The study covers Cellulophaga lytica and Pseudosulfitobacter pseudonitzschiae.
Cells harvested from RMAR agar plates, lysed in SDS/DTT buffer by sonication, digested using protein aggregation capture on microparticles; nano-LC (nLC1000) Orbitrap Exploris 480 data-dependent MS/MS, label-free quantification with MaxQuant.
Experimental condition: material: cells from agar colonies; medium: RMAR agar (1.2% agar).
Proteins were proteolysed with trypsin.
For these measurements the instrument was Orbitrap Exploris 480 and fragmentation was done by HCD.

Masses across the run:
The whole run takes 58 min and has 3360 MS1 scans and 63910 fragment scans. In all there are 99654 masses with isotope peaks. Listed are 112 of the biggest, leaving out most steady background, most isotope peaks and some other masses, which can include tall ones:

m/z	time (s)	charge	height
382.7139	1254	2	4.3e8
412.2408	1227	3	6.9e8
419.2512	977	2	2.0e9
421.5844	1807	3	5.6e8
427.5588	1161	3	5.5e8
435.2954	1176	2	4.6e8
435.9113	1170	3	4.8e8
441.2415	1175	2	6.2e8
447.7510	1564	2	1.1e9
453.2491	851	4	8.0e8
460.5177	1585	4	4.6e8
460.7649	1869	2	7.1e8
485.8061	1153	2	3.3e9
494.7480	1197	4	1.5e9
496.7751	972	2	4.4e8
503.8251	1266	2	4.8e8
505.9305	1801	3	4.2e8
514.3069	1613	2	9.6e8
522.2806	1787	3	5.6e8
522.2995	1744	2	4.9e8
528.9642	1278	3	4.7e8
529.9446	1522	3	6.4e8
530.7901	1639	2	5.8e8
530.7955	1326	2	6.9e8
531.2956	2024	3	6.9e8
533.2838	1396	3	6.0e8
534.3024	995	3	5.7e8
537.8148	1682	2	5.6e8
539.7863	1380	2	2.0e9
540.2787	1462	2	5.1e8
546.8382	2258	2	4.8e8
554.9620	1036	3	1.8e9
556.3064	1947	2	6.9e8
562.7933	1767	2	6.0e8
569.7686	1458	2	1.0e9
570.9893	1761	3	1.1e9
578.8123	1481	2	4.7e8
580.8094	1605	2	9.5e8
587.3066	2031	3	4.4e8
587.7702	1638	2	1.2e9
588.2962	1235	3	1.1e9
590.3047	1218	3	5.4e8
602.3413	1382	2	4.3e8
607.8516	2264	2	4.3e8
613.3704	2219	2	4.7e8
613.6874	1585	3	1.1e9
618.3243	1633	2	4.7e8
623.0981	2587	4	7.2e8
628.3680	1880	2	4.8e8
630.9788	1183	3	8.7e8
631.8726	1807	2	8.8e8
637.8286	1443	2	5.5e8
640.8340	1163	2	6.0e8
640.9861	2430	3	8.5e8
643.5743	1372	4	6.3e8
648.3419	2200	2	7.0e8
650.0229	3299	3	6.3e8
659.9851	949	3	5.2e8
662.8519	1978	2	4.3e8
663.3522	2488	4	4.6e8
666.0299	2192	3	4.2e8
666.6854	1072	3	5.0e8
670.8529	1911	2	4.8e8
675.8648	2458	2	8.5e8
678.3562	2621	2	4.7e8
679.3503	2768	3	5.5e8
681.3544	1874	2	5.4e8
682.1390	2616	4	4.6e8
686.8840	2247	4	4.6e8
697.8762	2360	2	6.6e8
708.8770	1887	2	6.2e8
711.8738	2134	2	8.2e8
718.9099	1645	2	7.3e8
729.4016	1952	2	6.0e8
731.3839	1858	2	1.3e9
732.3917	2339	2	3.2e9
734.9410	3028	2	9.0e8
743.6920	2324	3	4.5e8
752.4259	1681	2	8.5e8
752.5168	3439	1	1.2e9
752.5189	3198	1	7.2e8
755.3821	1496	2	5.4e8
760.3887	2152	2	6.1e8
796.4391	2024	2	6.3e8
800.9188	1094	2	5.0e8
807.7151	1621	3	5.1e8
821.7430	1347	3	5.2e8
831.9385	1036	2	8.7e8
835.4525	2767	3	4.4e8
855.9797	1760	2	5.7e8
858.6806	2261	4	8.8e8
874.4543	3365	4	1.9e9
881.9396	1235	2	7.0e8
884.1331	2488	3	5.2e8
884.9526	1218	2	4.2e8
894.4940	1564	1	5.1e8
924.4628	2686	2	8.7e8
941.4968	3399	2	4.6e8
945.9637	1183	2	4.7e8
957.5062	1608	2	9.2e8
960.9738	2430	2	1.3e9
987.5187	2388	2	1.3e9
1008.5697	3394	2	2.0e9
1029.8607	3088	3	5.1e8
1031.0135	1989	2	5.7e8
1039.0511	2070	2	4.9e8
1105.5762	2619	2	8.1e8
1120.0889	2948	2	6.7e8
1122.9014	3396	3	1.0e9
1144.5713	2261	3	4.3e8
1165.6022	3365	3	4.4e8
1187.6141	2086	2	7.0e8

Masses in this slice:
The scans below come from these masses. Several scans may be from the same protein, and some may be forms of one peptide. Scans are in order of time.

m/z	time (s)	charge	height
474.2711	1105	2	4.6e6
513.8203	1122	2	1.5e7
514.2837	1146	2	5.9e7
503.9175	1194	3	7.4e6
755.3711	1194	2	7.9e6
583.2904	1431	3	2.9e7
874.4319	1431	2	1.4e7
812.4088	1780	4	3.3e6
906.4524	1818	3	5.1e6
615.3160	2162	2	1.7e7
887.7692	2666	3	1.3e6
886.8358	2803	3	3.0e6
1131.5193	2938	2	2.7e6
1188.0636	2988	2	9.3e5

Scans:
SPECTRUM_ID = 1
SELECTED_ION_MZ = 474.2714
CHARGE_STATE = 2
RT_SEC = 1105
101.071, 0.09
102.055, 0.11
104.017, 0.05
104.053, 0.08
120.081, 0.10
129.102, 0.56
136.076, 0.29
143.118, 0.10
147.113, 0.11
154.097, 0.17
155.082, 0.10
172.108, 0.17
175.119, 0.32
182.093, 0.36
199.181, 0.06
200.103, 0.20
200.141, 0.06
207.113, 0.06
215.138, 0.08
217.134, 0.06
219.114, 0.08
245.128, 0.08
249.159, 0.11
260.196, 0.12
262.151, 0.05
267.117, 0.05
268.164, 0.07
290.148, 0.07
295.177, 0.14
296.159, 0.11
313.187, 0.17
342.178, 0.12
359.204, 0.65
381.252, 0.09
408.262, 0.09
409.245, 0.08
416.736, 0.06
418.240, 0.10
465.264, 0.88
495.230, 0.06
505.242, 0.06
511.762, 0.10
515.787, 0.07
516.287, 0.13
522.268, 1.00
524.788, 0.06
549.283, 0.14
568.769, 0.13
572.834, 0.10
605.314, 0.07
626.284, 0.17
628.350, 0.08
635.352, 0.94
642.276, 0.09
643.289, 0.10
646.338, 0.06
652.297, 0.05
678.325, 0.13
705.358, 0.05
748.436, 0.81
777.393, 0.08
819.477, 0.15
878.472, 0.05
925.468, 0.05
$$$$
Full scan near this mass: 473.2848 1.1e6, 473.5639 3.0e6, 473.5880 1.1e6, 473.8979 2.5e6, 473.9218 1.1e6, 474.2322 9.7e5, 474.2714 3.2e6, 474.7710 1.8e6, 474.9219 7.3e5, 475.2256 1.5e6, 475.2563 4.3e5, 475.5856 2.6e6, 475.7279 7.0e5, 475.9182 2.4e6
Candidate sequences:
1. QAIIYPSR | very high
Explained peaks:
175.119,y1
262.151,y2
359.204,y3
522.268,y4
635.352,y5
748.436,y6
819.477,y7
200.103,b2
313.187,b3
245.128,y2-17
342.178,y3-17
505.242,y4-17
182.093,b2-18
295.177,b3-18
296.159,b3-17
408.262,b4-18
409.245,b4-17
101.071,a1
172.108,a2
465.264,prec-18^2
136.076,imm. Y

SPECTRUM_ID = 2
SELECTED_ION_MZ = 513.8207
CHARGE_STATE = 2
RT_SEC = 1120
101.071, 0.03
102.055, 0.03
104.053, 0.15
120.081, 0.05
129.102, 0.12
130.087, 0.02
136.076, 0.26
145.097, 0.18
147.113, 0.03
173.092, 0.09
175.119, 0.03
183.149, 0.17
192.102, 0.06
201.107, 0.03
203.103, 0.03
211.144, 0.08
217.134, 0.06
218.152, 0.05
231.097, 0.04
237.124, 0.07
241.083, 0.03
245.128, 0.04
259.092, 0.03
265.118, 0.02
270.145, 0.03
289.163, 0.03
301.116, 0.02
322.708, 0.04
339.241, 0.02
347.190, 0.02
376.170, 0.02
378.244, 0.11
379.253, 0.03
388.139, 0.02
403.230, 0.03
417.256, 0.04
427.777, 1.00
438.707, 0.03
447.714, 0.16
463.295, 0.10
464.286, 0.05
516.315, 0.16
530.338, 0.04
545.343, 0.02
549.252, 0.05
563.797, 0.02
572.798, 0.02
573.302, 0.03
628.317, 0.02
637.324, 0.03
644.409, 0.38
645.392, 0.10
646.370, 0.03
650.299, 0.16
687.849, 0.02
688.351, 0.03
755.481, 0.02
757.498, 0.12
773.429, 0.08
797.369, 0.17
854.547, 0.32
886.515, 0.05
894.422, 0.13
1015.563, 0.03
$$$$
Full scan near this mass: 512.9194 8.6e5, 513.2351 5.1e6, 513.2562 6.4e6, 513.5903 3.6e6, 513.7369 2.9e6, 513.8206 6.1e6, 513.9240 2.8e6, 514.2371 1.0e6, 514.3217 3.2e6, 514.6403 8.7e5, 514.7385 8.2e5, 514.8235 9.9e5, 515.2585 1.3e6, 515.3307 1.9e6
Candidate sequences:
1. TAPIKLERV | very high
Explained peaks:
403.230,y3
516.315,y4
644.409,y5
322.708,y5^2
757.498,y6
379.253,y6^2
854.547,y7
427.777,y7^2
463.295,y8^2
173.092,b2
270.145,b3
145.097,a2
183.149,internal-PI-28
211.144,internal-PI
339.241,internal-PIK
102.055,imm. E
Probably co-isolated: MPFTSDEAK (2+, m/z 513.24): y1 147.113, y2 218.152, y3 347.190, b3 376.170, y5 549.252, y6 650.299, y7 797.369, y8 894.422

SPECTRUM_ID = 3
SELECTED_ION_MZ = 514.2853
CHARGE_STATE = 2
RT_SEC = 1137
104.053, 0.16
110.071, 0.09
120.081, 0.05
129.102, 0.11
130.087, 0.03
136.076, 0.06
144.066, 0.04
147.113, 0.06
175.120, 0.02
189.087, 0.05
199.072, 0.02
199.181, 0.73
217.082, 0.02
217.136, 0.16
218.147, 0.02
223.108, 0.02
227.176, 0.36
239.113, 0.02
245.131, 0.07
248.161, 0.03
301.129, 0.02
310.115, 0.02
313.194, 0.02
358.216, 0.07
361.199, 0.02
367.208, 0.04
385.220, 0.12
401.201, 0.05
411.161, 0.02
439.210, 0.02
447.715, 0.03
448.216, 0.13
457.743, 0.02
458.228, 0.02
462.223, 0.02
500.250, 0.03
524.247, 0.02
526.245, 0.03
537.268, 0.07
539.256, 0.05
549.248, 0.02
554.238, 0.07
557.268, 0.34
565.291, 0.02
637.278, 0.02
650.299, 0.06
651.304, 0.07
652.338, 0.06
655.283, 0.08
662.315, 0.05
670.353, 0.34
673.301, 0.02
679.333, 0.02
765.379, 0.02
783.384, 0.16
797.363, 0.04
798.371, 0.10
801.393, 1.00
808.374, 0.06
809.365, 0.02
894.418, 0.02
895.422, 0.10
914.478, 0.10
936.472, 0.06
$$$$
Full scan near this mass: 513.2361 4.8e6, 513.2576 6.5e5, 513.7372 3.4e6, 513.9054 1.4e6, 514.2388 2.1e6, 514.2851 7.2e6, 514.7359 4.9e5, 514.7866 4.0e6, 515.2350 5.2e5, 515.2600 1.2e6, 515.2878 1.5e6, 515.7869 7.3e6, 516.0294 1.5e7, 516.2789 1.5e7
Candidate sequences:
1. LIMIGDHTK | very high
Explained peaks:
147.113,y1
248.161,y2
385.220,y3
500.250,y4
557.268,y5
670.353,y6
801.393,y7
401.201,y7^2
914.478,y8
457.743,y8^2
227.176,b2
358.216,b3
129.102,y1-18
130.087,y1-17
367.208,y3-18
539.256,y5-18
652.338,y6-18
783.384,y7-18
199.181,a2
217.136,internal-IM-28
239.113,internal-HT
245.131,internal-IM
310.115,internal-GDH
411.161,internal-GDHT
104.053,imm. M
110.071,imm. H
Probably co-isolated: MPFTSDEAK (2+, m/z 513.24): y4 462.223, y5 549.248, y6 650.299, y7 797.363, y8 894.418

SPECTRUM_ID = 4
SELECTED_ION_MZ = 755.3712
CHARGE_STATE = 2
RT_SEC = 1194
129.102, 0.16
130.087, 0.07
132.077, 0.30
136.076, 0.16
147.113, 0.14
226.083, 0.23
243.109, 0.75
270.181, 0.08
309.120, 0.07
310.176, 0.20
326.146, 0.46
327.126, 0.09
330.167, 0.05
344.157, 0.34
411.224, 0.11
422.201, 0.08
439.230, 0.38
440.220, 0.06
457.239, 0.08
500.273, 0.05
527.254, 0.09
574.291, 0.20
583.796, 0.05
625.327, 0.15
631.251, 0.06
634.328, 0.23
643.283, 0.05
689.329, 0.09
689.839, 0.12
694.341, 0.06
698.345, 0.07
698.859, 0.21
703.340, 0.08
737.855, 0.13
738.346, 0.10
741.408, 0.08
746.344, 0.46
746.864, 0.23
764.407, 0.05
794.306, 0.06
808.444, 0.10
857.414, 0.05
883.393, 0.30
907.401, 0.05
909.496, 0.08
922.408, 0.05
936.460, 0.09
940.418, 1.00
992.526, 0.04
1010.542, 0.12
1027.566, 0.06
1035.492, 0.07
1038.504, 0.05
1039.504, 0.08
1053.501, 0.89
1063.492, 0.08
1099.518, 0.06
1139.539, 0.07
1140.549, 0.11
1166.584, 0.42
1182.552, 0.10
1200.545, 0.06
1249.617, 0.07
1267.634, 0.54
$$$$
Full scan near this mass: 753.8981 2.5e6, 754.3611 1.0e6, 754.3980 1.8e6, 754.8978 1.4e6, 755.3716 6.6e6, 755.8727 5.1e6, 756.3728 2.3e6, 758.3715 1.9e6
Candidate sequences:
1. NQTILGHGDYTYK | very high
Explained peaks:
147.113,y1
310.176,y2
411.224,y3
574.291,y4
746.344,y6
883.393,y7
940.418,y8
1053.501,y9
527.254,y9^2
1166.584,y10
583.796,y10^2
1267.634,y11
698.345,y12^2
243.109,b2
344.157,b3
457.239,b4
764.407,b7
936.460,b9
1099.518,b10
129.102,y1-18
130.087,y1-17
922.408,y8-18
1035.492,y9-18
1249.617,y11-18
689.839,y12-17^2
226.083,b2-17
326.146,b3-18
327.126,b3-17
439.230,b4-18
1182.552,b11-18
746.864,prec-17^2
136.076,imm. Y

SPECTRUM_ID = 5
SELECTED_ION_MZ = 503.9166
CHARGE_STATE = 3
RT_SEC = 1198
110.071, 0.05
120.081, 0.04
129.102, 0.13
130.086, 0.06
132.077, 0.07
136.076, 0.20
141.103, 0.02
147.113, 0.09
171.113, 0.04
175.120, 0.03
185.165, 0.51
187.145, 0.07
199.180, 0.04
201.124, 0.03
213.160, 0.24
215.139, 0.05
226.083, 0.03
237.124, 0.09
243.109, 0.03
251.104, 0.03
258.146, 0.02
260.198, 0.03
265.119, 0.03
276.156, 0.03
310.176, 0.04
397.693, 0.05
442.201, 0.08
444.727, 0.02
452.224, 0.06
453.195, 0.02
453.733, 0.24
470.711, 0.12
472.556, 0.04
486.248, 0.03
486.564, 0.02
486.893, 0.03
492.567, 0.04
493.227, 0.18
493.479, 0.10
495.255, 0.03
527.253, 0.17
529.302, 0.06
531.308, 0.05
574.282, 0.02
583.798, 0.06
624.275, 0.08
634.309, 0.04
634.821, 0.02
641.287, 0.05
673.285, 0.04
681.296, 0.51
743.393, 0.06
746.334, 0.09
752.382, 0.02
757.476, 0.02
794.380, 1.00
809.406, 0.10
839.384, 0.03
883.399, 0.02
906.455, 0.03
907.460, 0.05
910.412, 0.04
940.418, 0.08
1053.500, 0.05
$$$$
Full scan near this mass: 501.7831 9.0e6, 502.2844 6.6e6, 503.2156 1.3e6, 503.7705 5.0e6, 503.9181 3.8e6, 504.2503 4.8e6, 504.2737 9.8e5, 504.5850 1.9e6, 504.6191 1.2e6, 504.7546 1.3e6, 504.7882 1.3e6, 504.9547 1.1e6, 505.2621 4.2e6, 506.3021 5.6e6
The same neutral mass as scan 4, in a different charge state and at about the same time. Recurring here: that scan's y2, y4, y6, y7, y8, y9, y9^2 and y10^2.
Candidate sequences:
1. NQTILGHGDYTYK | very high
Explained peaks:
147.113,y1
310.176,y2
574.282,y4
746.334,y6
883.399,y7
442.201,y7^2
940.418,y8
470.711,y8^2
1053.500,y9
527.253,y9^2
583.798,y10^2
243.109,b2
129.102,y1-18
130.086,y1-17
226.083,b2-17
110.071,imm. H
136.076,imm. Y

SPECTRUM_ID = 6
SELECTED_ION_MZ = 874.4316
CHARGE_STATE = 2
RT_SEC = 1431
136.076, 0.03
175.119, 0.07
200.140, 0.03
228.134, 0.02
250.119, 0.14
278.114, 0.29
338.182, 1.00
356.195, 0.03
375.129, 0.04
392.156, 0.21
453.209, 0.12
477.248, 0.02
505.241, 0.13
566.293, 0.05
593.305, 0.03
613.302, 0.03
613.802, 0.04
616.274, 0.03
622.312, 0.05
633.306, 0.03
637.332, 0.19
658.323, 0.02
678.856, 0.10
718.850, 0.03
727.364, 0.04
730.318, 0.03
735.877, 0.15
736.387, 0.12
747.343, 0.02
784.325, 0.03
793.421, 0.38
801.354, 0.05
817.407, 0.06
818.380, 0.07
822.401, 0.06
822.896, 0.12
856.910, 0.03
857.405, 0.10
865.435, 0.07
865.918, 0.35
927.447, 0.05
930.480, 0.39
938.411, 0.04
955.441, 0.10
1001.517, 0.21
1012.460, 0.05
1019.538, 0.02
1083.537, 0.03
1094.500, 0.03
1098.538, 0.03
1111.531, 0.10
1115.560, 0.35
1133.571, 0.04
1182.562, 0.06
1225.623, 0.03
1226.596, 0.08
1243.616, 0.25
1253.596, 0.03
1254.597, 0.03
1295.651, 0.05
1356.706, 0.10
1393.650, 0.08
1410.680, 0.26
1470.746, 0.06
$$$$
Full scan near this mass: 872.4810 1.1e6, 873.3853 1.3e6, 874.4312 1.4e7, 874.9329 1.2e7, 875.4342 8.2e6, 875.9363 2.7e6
Candidate sequences:
1. NYNLQNAHGVAIDYR | very high
Explained peaks:
175.119,y1
338.182,y2
453.209,y3
566.293,y4
637.332,y5
793.421,y7
930.480,y8
1001.517,y9
1115.560,y10
1243.616,y11
622.312,y11^2
1356.706,y12
678.856,y12^2
1470.746,y13
735.877,y13^2
817.407,y14^2
278.114,b2
392.156,b3
505.241,b4
633.306,b5
747.343,b6
818.380,b7
955.441,b8
1012.460,b9
1111.531,b10
1182.562,b11
1295.651,b12
1410.680,b13
1098.538,y10-17
1226.596,y11-17
613.302,y11-18^2
613.802,y11-17^2
727.364,y13-17^2
375.129,b3-17
616.274,b5-17
730.318,b6-17
801.354,b7-17
938.411,b8-17
1094.500,b10-17
1393.650,b13-17
250.119,a2
477.248,a4
927.447,a8
1083.537,a10
865.918,prec-17^2
200.140,internal-NL-28
228.134,internal-NL
356.195,internal-NLQ
136.076,imm. Y

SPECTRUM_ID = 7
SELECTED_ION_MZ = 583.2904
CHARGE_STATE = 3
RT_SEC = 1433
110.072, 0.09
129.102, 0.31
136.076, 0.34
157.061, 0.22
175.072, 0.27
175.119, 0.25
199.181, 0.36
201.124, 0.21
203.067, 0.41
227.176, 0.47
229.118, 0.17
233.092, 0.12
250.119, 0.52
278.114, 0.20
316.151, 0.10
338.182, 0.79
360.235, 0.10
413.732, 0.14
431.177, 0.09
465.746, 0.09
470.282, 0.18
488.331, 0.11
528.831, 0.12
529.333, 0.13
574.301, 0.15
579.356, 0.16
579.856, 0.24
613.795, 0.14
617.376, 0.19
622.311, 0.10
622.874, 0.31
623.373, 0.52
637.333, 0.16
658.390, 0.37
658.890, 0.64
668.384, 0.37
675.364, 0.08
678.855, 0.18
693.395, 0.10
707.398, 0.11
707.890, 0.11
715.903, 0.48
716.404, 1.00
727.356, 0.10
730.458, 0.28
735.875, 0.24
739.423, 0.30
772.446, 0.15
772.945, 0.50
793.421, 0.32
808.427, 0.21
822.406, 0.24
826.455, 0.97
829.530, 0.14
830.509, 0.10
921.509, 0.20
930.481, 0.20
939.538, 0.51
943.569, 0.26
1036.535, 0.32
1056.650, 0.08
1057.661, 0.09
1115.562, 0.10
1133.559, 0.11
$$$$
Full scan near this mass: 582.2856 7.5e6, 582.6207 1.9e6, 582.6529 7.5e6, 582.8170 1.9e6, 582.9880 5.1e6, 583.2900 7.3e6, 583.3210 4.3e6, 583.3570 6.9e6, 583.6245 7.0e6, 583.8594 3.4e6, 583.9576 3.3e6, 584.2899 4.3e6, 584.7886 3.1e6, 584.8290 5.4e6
Same neutral mass as scan 6, in a different charge state and at about the same time. The peaks in common include that scan's y2, y5, y7, y8, y10, y11^2, y12^2 and y13^2.
Candidate sequences:
1. NYNLQNAHGVAIDYR | very high
Explained peaks:
175.119,y1
338.182,y2
637.333,y5
793.421,y7
930.481,y8
465.746,y8^2
1115.562,y10
622.311,y11^2
678.855,y12^2
735.875,y13^2
278.114,b2
613.795,y11-17^2
727.356,y13-17^2
250.119,a2
110.072,imm. H
136.076,imm. Y
Probably co-isolated: LLISAGTVHVR (2+, m/z 583.36): b2 227.176, y6 668.384, y7 739.423, y8 826.455, y9 939.538

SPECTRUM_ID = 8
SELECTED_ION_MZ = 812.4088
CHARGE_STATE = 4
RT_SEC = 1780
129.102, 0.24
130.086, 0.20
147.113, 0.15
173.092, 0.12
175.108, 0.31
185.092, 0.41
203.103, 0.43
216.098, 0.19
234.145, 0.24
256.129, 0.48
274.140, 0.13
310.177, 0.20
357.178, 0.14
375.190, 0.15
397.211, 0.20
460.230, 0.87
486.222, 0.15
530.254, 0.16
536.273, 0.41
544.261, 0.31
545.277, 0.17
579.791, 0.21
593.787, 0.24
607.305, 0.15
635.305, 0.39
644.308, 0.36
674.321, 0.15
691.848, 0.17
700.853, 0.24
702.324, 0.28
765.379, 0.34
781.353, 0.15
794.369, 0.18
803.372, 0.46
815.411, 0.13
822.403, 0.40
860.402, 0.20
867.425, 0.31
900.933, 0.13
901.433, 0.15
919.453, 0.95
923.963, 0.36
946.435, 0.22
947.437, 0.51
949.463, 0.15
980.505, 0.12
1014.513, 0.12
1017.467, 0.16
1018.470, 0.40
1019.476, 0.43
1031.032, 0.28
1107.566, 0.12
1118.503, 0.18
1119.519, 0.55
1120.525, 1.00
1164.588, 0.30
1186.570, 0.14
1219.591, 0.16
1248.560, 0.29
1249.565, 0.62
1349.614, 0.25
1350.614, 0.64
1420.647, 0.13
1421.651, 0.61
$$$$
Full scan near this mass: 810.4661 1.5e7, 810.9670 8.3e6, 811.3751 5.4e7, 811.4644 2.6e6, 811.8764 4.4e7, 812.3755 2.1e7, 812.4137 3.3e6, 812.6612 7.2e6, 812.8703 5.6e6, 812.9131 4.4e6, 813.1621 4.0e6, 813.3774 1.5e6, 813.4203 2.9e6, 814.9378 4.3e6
Candidate sequences:
1. TNWKDHTGFVTILDGDKVVSNPGGTAPEYK | very high
Explained peaks:
147.113,y1
310.177,y2
536.273,y4
607.305,y5
765.379,y7
822.403,y8
919.453,y9
460.230,y9^2
1120.525,y11
1219.591,y12
867.425,y17^2
923.963,y18^2
980.505,y19^2
1031.032,y20^2
216.098,b2
1186.570,b10
593.787,b10^2
644.308,b11^2
700.853,b12^2
900.933,b16^2
1014.513,b18^2
1107.566,b20^2
1164.588,b21^2
129.102,y1-18
130.086,y1-17
635.305,b11-18^2
691.848,b12-18^2
173.092,internal-TA
901.433,b16^2 isotope

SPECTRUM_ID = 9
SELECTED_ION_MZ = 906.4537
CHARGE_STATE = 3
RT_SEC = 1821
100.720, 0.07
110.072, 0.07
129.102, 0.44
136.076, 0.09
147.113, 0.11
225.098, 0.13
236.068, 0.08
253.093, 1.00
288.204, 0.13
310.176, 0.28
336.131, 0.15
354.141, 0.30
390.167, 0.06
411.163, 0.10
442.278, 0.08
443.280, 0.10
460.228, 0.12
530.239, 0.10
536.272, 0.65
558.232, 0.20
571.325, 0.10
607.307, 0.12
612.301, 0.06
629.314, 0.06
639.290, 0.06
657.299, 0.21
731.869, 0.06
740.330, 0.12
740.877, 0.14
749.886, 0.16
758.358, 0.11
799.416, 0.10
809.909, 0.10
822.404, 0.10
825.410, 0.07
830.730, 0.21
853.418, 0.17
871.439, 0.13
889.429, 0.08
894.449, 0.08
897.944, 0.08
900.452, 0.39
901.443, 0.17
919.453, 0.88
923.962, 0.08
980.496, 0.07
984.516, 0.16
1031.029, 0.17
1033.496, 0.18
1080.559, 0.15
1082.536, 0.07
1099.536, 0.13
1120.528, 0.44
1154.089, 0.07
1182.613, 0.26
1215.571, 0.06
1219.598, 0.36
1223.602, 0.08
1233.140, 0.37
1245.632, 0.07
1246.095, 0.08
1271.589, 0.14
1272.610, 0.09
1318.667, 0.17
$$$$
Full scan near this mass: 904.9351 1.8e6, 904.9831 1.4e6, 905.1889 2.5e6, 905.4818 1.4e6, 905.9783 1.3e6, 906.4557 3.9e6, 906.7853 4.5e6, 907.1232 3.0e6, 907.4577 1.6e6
Relative to scan 8, this peptide measures about 529.27 Da lighter. The peaks in common include scan 8's y8, y9, y9^2, y11, y12, y18^2, y19^2 and y20^2. Moved by the same mass, divided by the ion's charge: that scan's b10 to 657.299 (b6 here), b18^2 to 749.886 (b14^2 here).
Candidate sequences:
1. DHTGFVTILDGDKVVSNPGGTAPEYK | very high
Explained peaks:
147.113,y1
310.176,y2
536.272,y4
607.307,y5
822.404,y8
919.453,y9
460.228,y9^2
1033.496,y10
1120.528,y11
1219.598,y12
1318.667,y13
809.909,y16^2
923.962,y18^2
980.496,y19^2
1031.029,y20^2
1080.559,y21^2
1154.089,y22^2
1182.613,y23^2
1233.140,y24^2
253.093,b2
354.141,b3
411.163,b4
558.232,b5
657.299,b6
871.439,b8
984.516,b9
1099.536,b10
1271.589,b12
749.886,b14^2
799.416,b15^2
129.102,y1-18
901.443,y9-18
336.131,b3-18
639.290,b6-18
740.330,b7-18
853.418,b8-18
740.877,b14-18^2
1082.536,b22-18^2
225.098,a2
530.239,a5
900.452,prec-18^3
390.167,internal-PEY
110.072,imm. H
136.076,imm. Y

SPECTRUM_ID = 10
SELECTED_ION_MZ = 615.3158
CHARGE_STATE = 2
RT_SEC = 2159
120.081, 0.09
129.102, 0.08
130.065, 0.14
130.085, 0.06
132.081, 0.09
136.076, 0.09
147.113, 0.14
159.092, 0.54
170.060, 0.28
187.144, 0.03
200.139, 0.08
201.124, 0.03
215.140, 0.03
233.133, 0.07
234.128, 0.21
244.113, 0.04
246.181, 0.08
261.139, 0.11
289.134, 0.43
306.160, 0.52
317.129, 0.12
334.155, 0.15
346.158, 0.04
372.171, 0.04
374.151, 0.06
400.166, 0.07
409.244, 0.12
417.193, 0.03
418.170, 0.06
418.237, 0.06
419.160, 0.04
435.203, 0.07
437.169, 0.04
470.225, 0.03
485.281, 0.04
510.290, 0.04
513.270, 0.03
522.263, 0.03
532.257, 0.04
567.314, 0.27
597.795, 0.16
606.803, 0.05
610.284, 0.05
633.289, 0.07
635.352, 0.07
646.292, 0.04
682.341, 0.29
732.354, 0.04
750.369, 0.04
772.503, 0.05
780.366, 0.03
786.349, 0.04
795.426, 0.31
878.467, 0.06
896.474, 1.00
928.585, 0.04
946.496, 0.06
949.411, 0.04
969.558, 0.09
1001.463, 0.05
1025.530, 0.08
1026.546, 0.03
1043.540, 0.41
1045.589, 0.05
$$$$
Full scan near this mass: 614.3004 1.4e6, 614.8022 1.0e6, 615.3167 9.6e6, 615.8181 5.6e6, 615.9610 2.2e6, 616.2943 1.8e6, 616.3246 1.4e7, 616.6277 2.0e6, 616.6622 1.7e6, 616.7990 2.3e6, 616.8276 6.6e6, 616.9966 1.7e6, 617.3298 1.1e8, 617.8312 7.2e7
Candidate sequences:
1. WFTLDGTYVK | very high
Explained peaks:
147.113,y1
246.181,y2
409.244,y3
510.290,y4
567.314,y5
682.341,y6
795.426,y7
896.474,y8
1043.540,y9
334.155,b2
435.203,b3
129.102,y1-18
130.085,y1-17
878.467,y8-18
1025.530,y9-18
513.270,y9-18^2
417.193,b3-18
306.160,a2
606.803,prec-17^2
187.144,internal-TL-28
215.140,internal-TL
437.169,internal-DGTY
120.081,imm. F
136.076,imm. Y
159.092,imm. W

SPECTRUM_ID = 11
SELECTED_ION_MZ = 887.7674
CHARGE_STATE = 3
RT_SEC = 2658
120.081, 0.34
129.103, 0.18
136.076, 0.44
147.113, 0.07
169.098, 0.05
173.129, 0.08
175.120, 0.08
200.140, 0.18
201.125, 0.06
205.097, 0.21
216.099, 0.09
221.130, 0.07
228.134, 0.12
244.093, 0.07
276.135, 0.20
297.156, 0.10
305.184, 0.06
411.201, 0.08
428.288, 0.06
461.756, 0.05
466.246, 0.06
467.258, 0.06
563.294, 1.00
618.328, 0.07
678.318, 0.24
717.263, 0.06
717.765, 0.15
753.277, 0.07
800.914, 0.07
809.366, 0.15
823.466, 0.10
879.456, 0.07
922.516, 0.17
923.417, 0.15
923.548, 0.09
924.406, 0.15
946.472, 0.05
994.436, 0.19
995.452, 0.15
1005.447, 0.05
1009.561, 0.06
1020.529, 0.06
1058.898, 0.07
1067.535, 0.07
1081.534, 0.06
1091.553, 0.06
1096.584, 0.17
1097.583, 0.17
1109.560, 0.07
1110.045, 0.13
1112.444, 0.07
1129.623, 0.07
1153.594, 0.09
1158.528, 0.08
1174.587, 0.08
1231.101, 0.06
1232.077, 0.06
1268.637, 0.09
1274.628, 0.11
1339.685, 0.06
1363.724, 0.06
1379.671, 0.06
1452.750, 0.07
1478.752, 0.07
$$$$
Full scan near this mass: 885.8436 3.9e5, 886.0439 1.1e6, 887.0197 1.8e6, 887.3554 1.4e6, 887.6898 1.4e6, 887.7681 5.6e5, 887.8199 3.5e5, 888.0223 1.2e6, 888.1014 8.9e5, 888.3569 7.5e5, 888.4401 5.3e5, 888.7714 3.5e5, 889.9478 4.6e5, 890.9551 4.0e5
Candidate sequences:
1. ISNEGGEDFLFLADSGWYLNKTGK | high
Explained peaks:
147.113,y1
305.184,y3
823.466,y7
1009.561,y8
1153.594,y10
1268.637,y11
1339.685,y12
1452.750,y13
1109.560,y20^2
1231.101,y22^2
1274.628,y23^2
201.125,b2
129.103,y1-18
297.156,b3-18
173.129,a2
244.093,internal-EGG
120.081,imm. F
136.076,imm. Y

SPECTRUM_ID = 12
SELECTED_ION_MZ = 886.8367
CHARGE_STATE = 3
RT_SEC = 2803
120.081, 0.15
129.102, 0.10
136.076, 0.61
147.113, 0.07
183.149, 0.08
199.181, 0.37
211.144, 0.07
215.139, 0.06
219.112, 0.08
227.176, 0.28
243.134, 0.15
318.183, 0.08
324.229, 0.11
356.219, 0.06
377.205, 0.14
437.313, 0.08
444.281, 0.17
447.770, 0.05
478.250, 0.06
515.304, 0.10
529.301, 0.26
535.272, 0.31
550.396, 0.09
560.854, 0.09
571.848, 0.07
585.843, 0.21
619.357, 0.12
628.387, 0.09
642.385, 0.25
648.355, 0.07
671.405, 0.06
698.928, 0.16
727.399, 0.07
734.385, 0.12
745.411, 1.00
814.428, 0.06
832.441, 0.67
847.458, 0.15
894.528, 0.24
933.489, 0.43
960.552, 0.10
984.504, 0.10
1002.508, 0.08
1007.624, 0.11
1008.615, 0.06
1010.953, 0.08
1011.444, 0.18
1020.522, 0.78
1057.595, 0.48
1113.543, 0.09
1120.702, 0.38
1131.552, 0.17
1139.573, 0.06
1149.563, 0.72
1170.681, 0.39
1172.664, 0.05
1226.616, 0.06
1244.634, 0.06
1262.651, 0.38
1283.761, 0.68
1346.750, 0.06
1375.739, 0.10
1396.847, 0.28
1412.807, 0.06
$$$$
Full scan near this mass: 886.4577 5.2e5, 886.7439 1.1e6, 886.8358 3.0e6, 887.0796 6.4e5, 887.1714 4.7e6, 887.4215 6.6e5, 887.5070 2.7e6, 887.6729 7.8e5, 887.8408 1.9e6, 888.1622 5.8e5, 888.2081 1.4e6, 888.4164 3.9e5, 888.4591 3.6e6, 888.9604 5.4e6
Candidate sequences: none found

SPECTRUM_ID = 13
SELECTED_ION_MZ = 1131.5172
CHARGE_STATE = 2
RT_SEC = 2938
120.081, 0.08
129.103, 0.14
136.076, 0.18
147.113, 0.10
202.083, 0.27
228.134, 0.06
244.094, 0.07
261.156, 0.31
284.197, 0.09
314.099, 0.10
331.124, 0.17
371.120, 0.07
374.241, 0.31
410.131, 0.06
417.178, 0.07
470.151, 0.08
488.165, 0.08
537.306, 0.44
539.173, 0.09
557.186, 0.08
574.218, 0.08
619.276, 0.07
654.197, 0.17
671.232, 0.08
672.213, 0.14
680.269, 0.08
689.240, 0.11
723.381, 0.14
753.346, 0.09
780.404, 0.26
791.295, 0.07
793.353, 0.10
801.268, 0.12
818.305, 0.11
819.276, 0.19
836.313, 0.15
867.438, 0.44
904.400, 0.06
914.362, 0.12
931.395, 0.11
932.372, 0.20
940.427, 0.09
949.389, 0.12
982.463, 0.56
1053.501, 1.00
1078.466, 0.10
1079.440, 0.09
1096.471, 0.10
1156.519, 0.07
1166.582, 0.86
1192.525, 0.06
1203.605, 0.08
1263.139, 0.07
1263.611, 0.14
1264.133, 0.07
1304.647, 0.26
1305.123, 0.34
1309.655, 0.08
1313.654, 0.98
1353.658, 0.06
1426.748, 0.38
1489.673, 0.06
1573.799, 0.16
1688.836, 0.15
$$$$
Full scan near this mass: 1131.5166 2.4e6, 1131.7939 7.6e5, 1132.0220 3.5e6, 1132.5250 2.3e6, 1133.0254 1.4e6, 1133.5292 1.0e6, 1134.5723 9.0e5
Candidate sequences:
1. SNEGGEDFLFLADSGWYLNK | high
Explained peaks:
147.113,y1
261.156,y2
374.241,y3
537.306,y4
723.381,y5
780.404,y6
867.438,y7
982.463,y8
1053.501,y9
1166.582,y10
1313.654,y11
1426.748,y12
1573.799,y13
1688.836,y14
202.083,b2
331.124,b3
574.218,b6
689.240,b7
836.313,b8
949.389,b9
1096.471,b10
129.103,y1-18
314.099,b3-17
371.120,b4-17
557.186,b6-17
671.232,b7-18
672.213,b7-17
818.305,b8-18
819.276,b8-17
931.395,b9-18
932.372,b9-17
1078.466,b10-18
1079.440,b10-17
1192.525,b11-17
228.134,internal-LN
244.094,internal-NE
120.081,imm. F
136.076,imm. Y

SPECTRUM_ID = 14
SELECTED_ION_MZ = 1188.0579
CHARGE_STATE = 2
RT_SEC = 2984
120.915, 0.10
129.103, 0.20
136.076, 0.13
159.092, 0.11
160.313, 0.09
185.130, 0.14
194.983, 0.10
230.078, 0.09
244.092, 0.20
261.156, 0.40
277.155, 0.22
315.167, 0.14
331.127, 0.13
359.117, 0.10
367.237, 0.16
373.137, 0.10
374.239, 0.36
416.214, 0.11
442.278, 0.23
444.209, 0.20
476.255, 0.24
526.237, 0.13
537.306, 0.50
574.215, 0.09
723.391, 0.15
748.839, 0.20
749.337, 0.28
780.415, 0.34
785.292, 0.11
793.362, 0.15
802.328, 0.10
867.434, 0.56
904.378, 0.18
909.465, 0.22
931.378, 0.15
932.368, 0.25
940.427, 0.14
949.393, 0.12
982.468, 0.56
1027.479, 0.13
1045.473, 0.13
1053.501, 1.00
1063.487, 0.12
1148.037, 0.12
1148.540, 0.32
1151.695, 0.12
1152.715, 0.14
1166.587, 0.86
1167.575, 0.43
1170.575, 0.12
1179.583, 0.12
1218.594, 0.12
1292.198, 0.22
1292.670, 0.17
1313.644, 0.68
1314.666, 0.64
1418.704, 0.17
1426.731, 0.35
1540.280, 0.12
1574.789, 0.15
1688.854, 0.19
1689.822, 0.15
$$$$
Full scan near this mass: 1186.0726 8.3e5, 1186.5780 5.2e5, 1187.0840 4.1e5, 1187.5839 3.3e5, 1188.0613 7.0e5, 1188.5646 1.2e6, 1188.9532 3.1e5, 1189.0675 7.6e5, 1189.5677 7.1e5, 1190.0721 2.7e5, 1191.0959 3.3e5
Against scan 13, this peptide measures about 113.08 Da heavier. Shared peaks include scan 13's y6, y7, y8, y9, y10, y11, y12 and y14. Moved by the same mass: that scan's b2 to 315.167 (b3 here), b3 to 444.209 (b4 here), b7 to 802.328 (b8 here), b8 to 949.393 (b9 here).
Candidate sequences:
1. ISNEGGEDFLFLADSGWYLNK | high
Explained peaks:
261.156,y2
374.239,y3
537.306,y4
723.391,y5
780.415,y6
867.434,y7
982.468,y8
1053.501,y9
1166.587,y10
1313.644,y11
1426.731,y12
1688.854,y14
315.167,b3
444.209,b4
802.328,b8
949.393,b9
129.103,y1-18
785.292,b8-17
931.378,b9-18
932.368,b9-17
416.214,a4
185.130,internal-LA
244.092,internal-NE
277.155,internal-YL
331.127,internal-SNE
373.137,internal-EGGE
136.076,imm. Y
159.092,imm. W

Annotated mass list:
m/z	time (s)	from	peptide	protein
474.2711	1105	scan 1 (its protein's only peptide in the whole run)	QAIIYPSR	Lipoprotein (F0RHV7) (rests on one peptide)
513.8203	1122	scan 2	TAPIKLERV	Peptidylglycine monooxygenase (F0R9G4)
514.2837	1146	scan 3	LIMIGDHTK	Peptidylglycine monooxygenase (F0R9G4)
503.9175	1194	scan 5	NQTILGHGDYTYK	Peptidylglycine monooxygenase (F0R9G4)
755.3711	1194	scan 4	NQTILGHGDYTYK	Peptidylglycine monooxygenase (F0R9G4)
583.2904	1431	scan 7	NYNLQNAHGVAIDYR	Peptidylglycine monooxygenase (F0R9G4)
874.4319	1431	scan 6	NYNLQNAHGVAIDYR	Peptidylglycine monooxygenase (F0R9G4)
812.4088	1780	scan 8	TNWKDHTGFVTILDGDKVVSNPGGTAPEYK	Peptidylglycine monooxygenase (F0R9G4)
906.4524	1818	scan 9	DHTGFVTILDGDKVVSNPGGTAPEYK	Peptidylglycine monooxygenase (F0R9G4)
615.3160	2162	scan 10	WFTLDGTYVK	Peptidylglycine monooxygenase (F0R9G4)
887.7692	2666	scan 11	ISNEGGEDFLFLADSGWYLNKTGK	Peptidylglycine monooxygenase (F0R9G4)
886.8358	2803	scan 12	unknown	-
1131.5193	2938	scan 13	SNEGGEDFLFLADSGWYLNK	Peptidylglycine monooxygenase (F0R9G4)
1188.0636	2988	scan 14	ISNEGGEDFLFLADSGWYLNK	Peptidylglycine monooxygenase (F0R9G4)

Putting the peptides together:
- Scans 2, 3, 4, 5, 6, 7, 8, 9, 10, 11, 13 and 14: 10 peptides of Peptidylglycine monooxygenase (Celly_0451, F0R9G4). These scans cover residues 35-47, 76-84, 112-135, 217-231, 250-259, 292-321 and 360-368 of its 368 residues.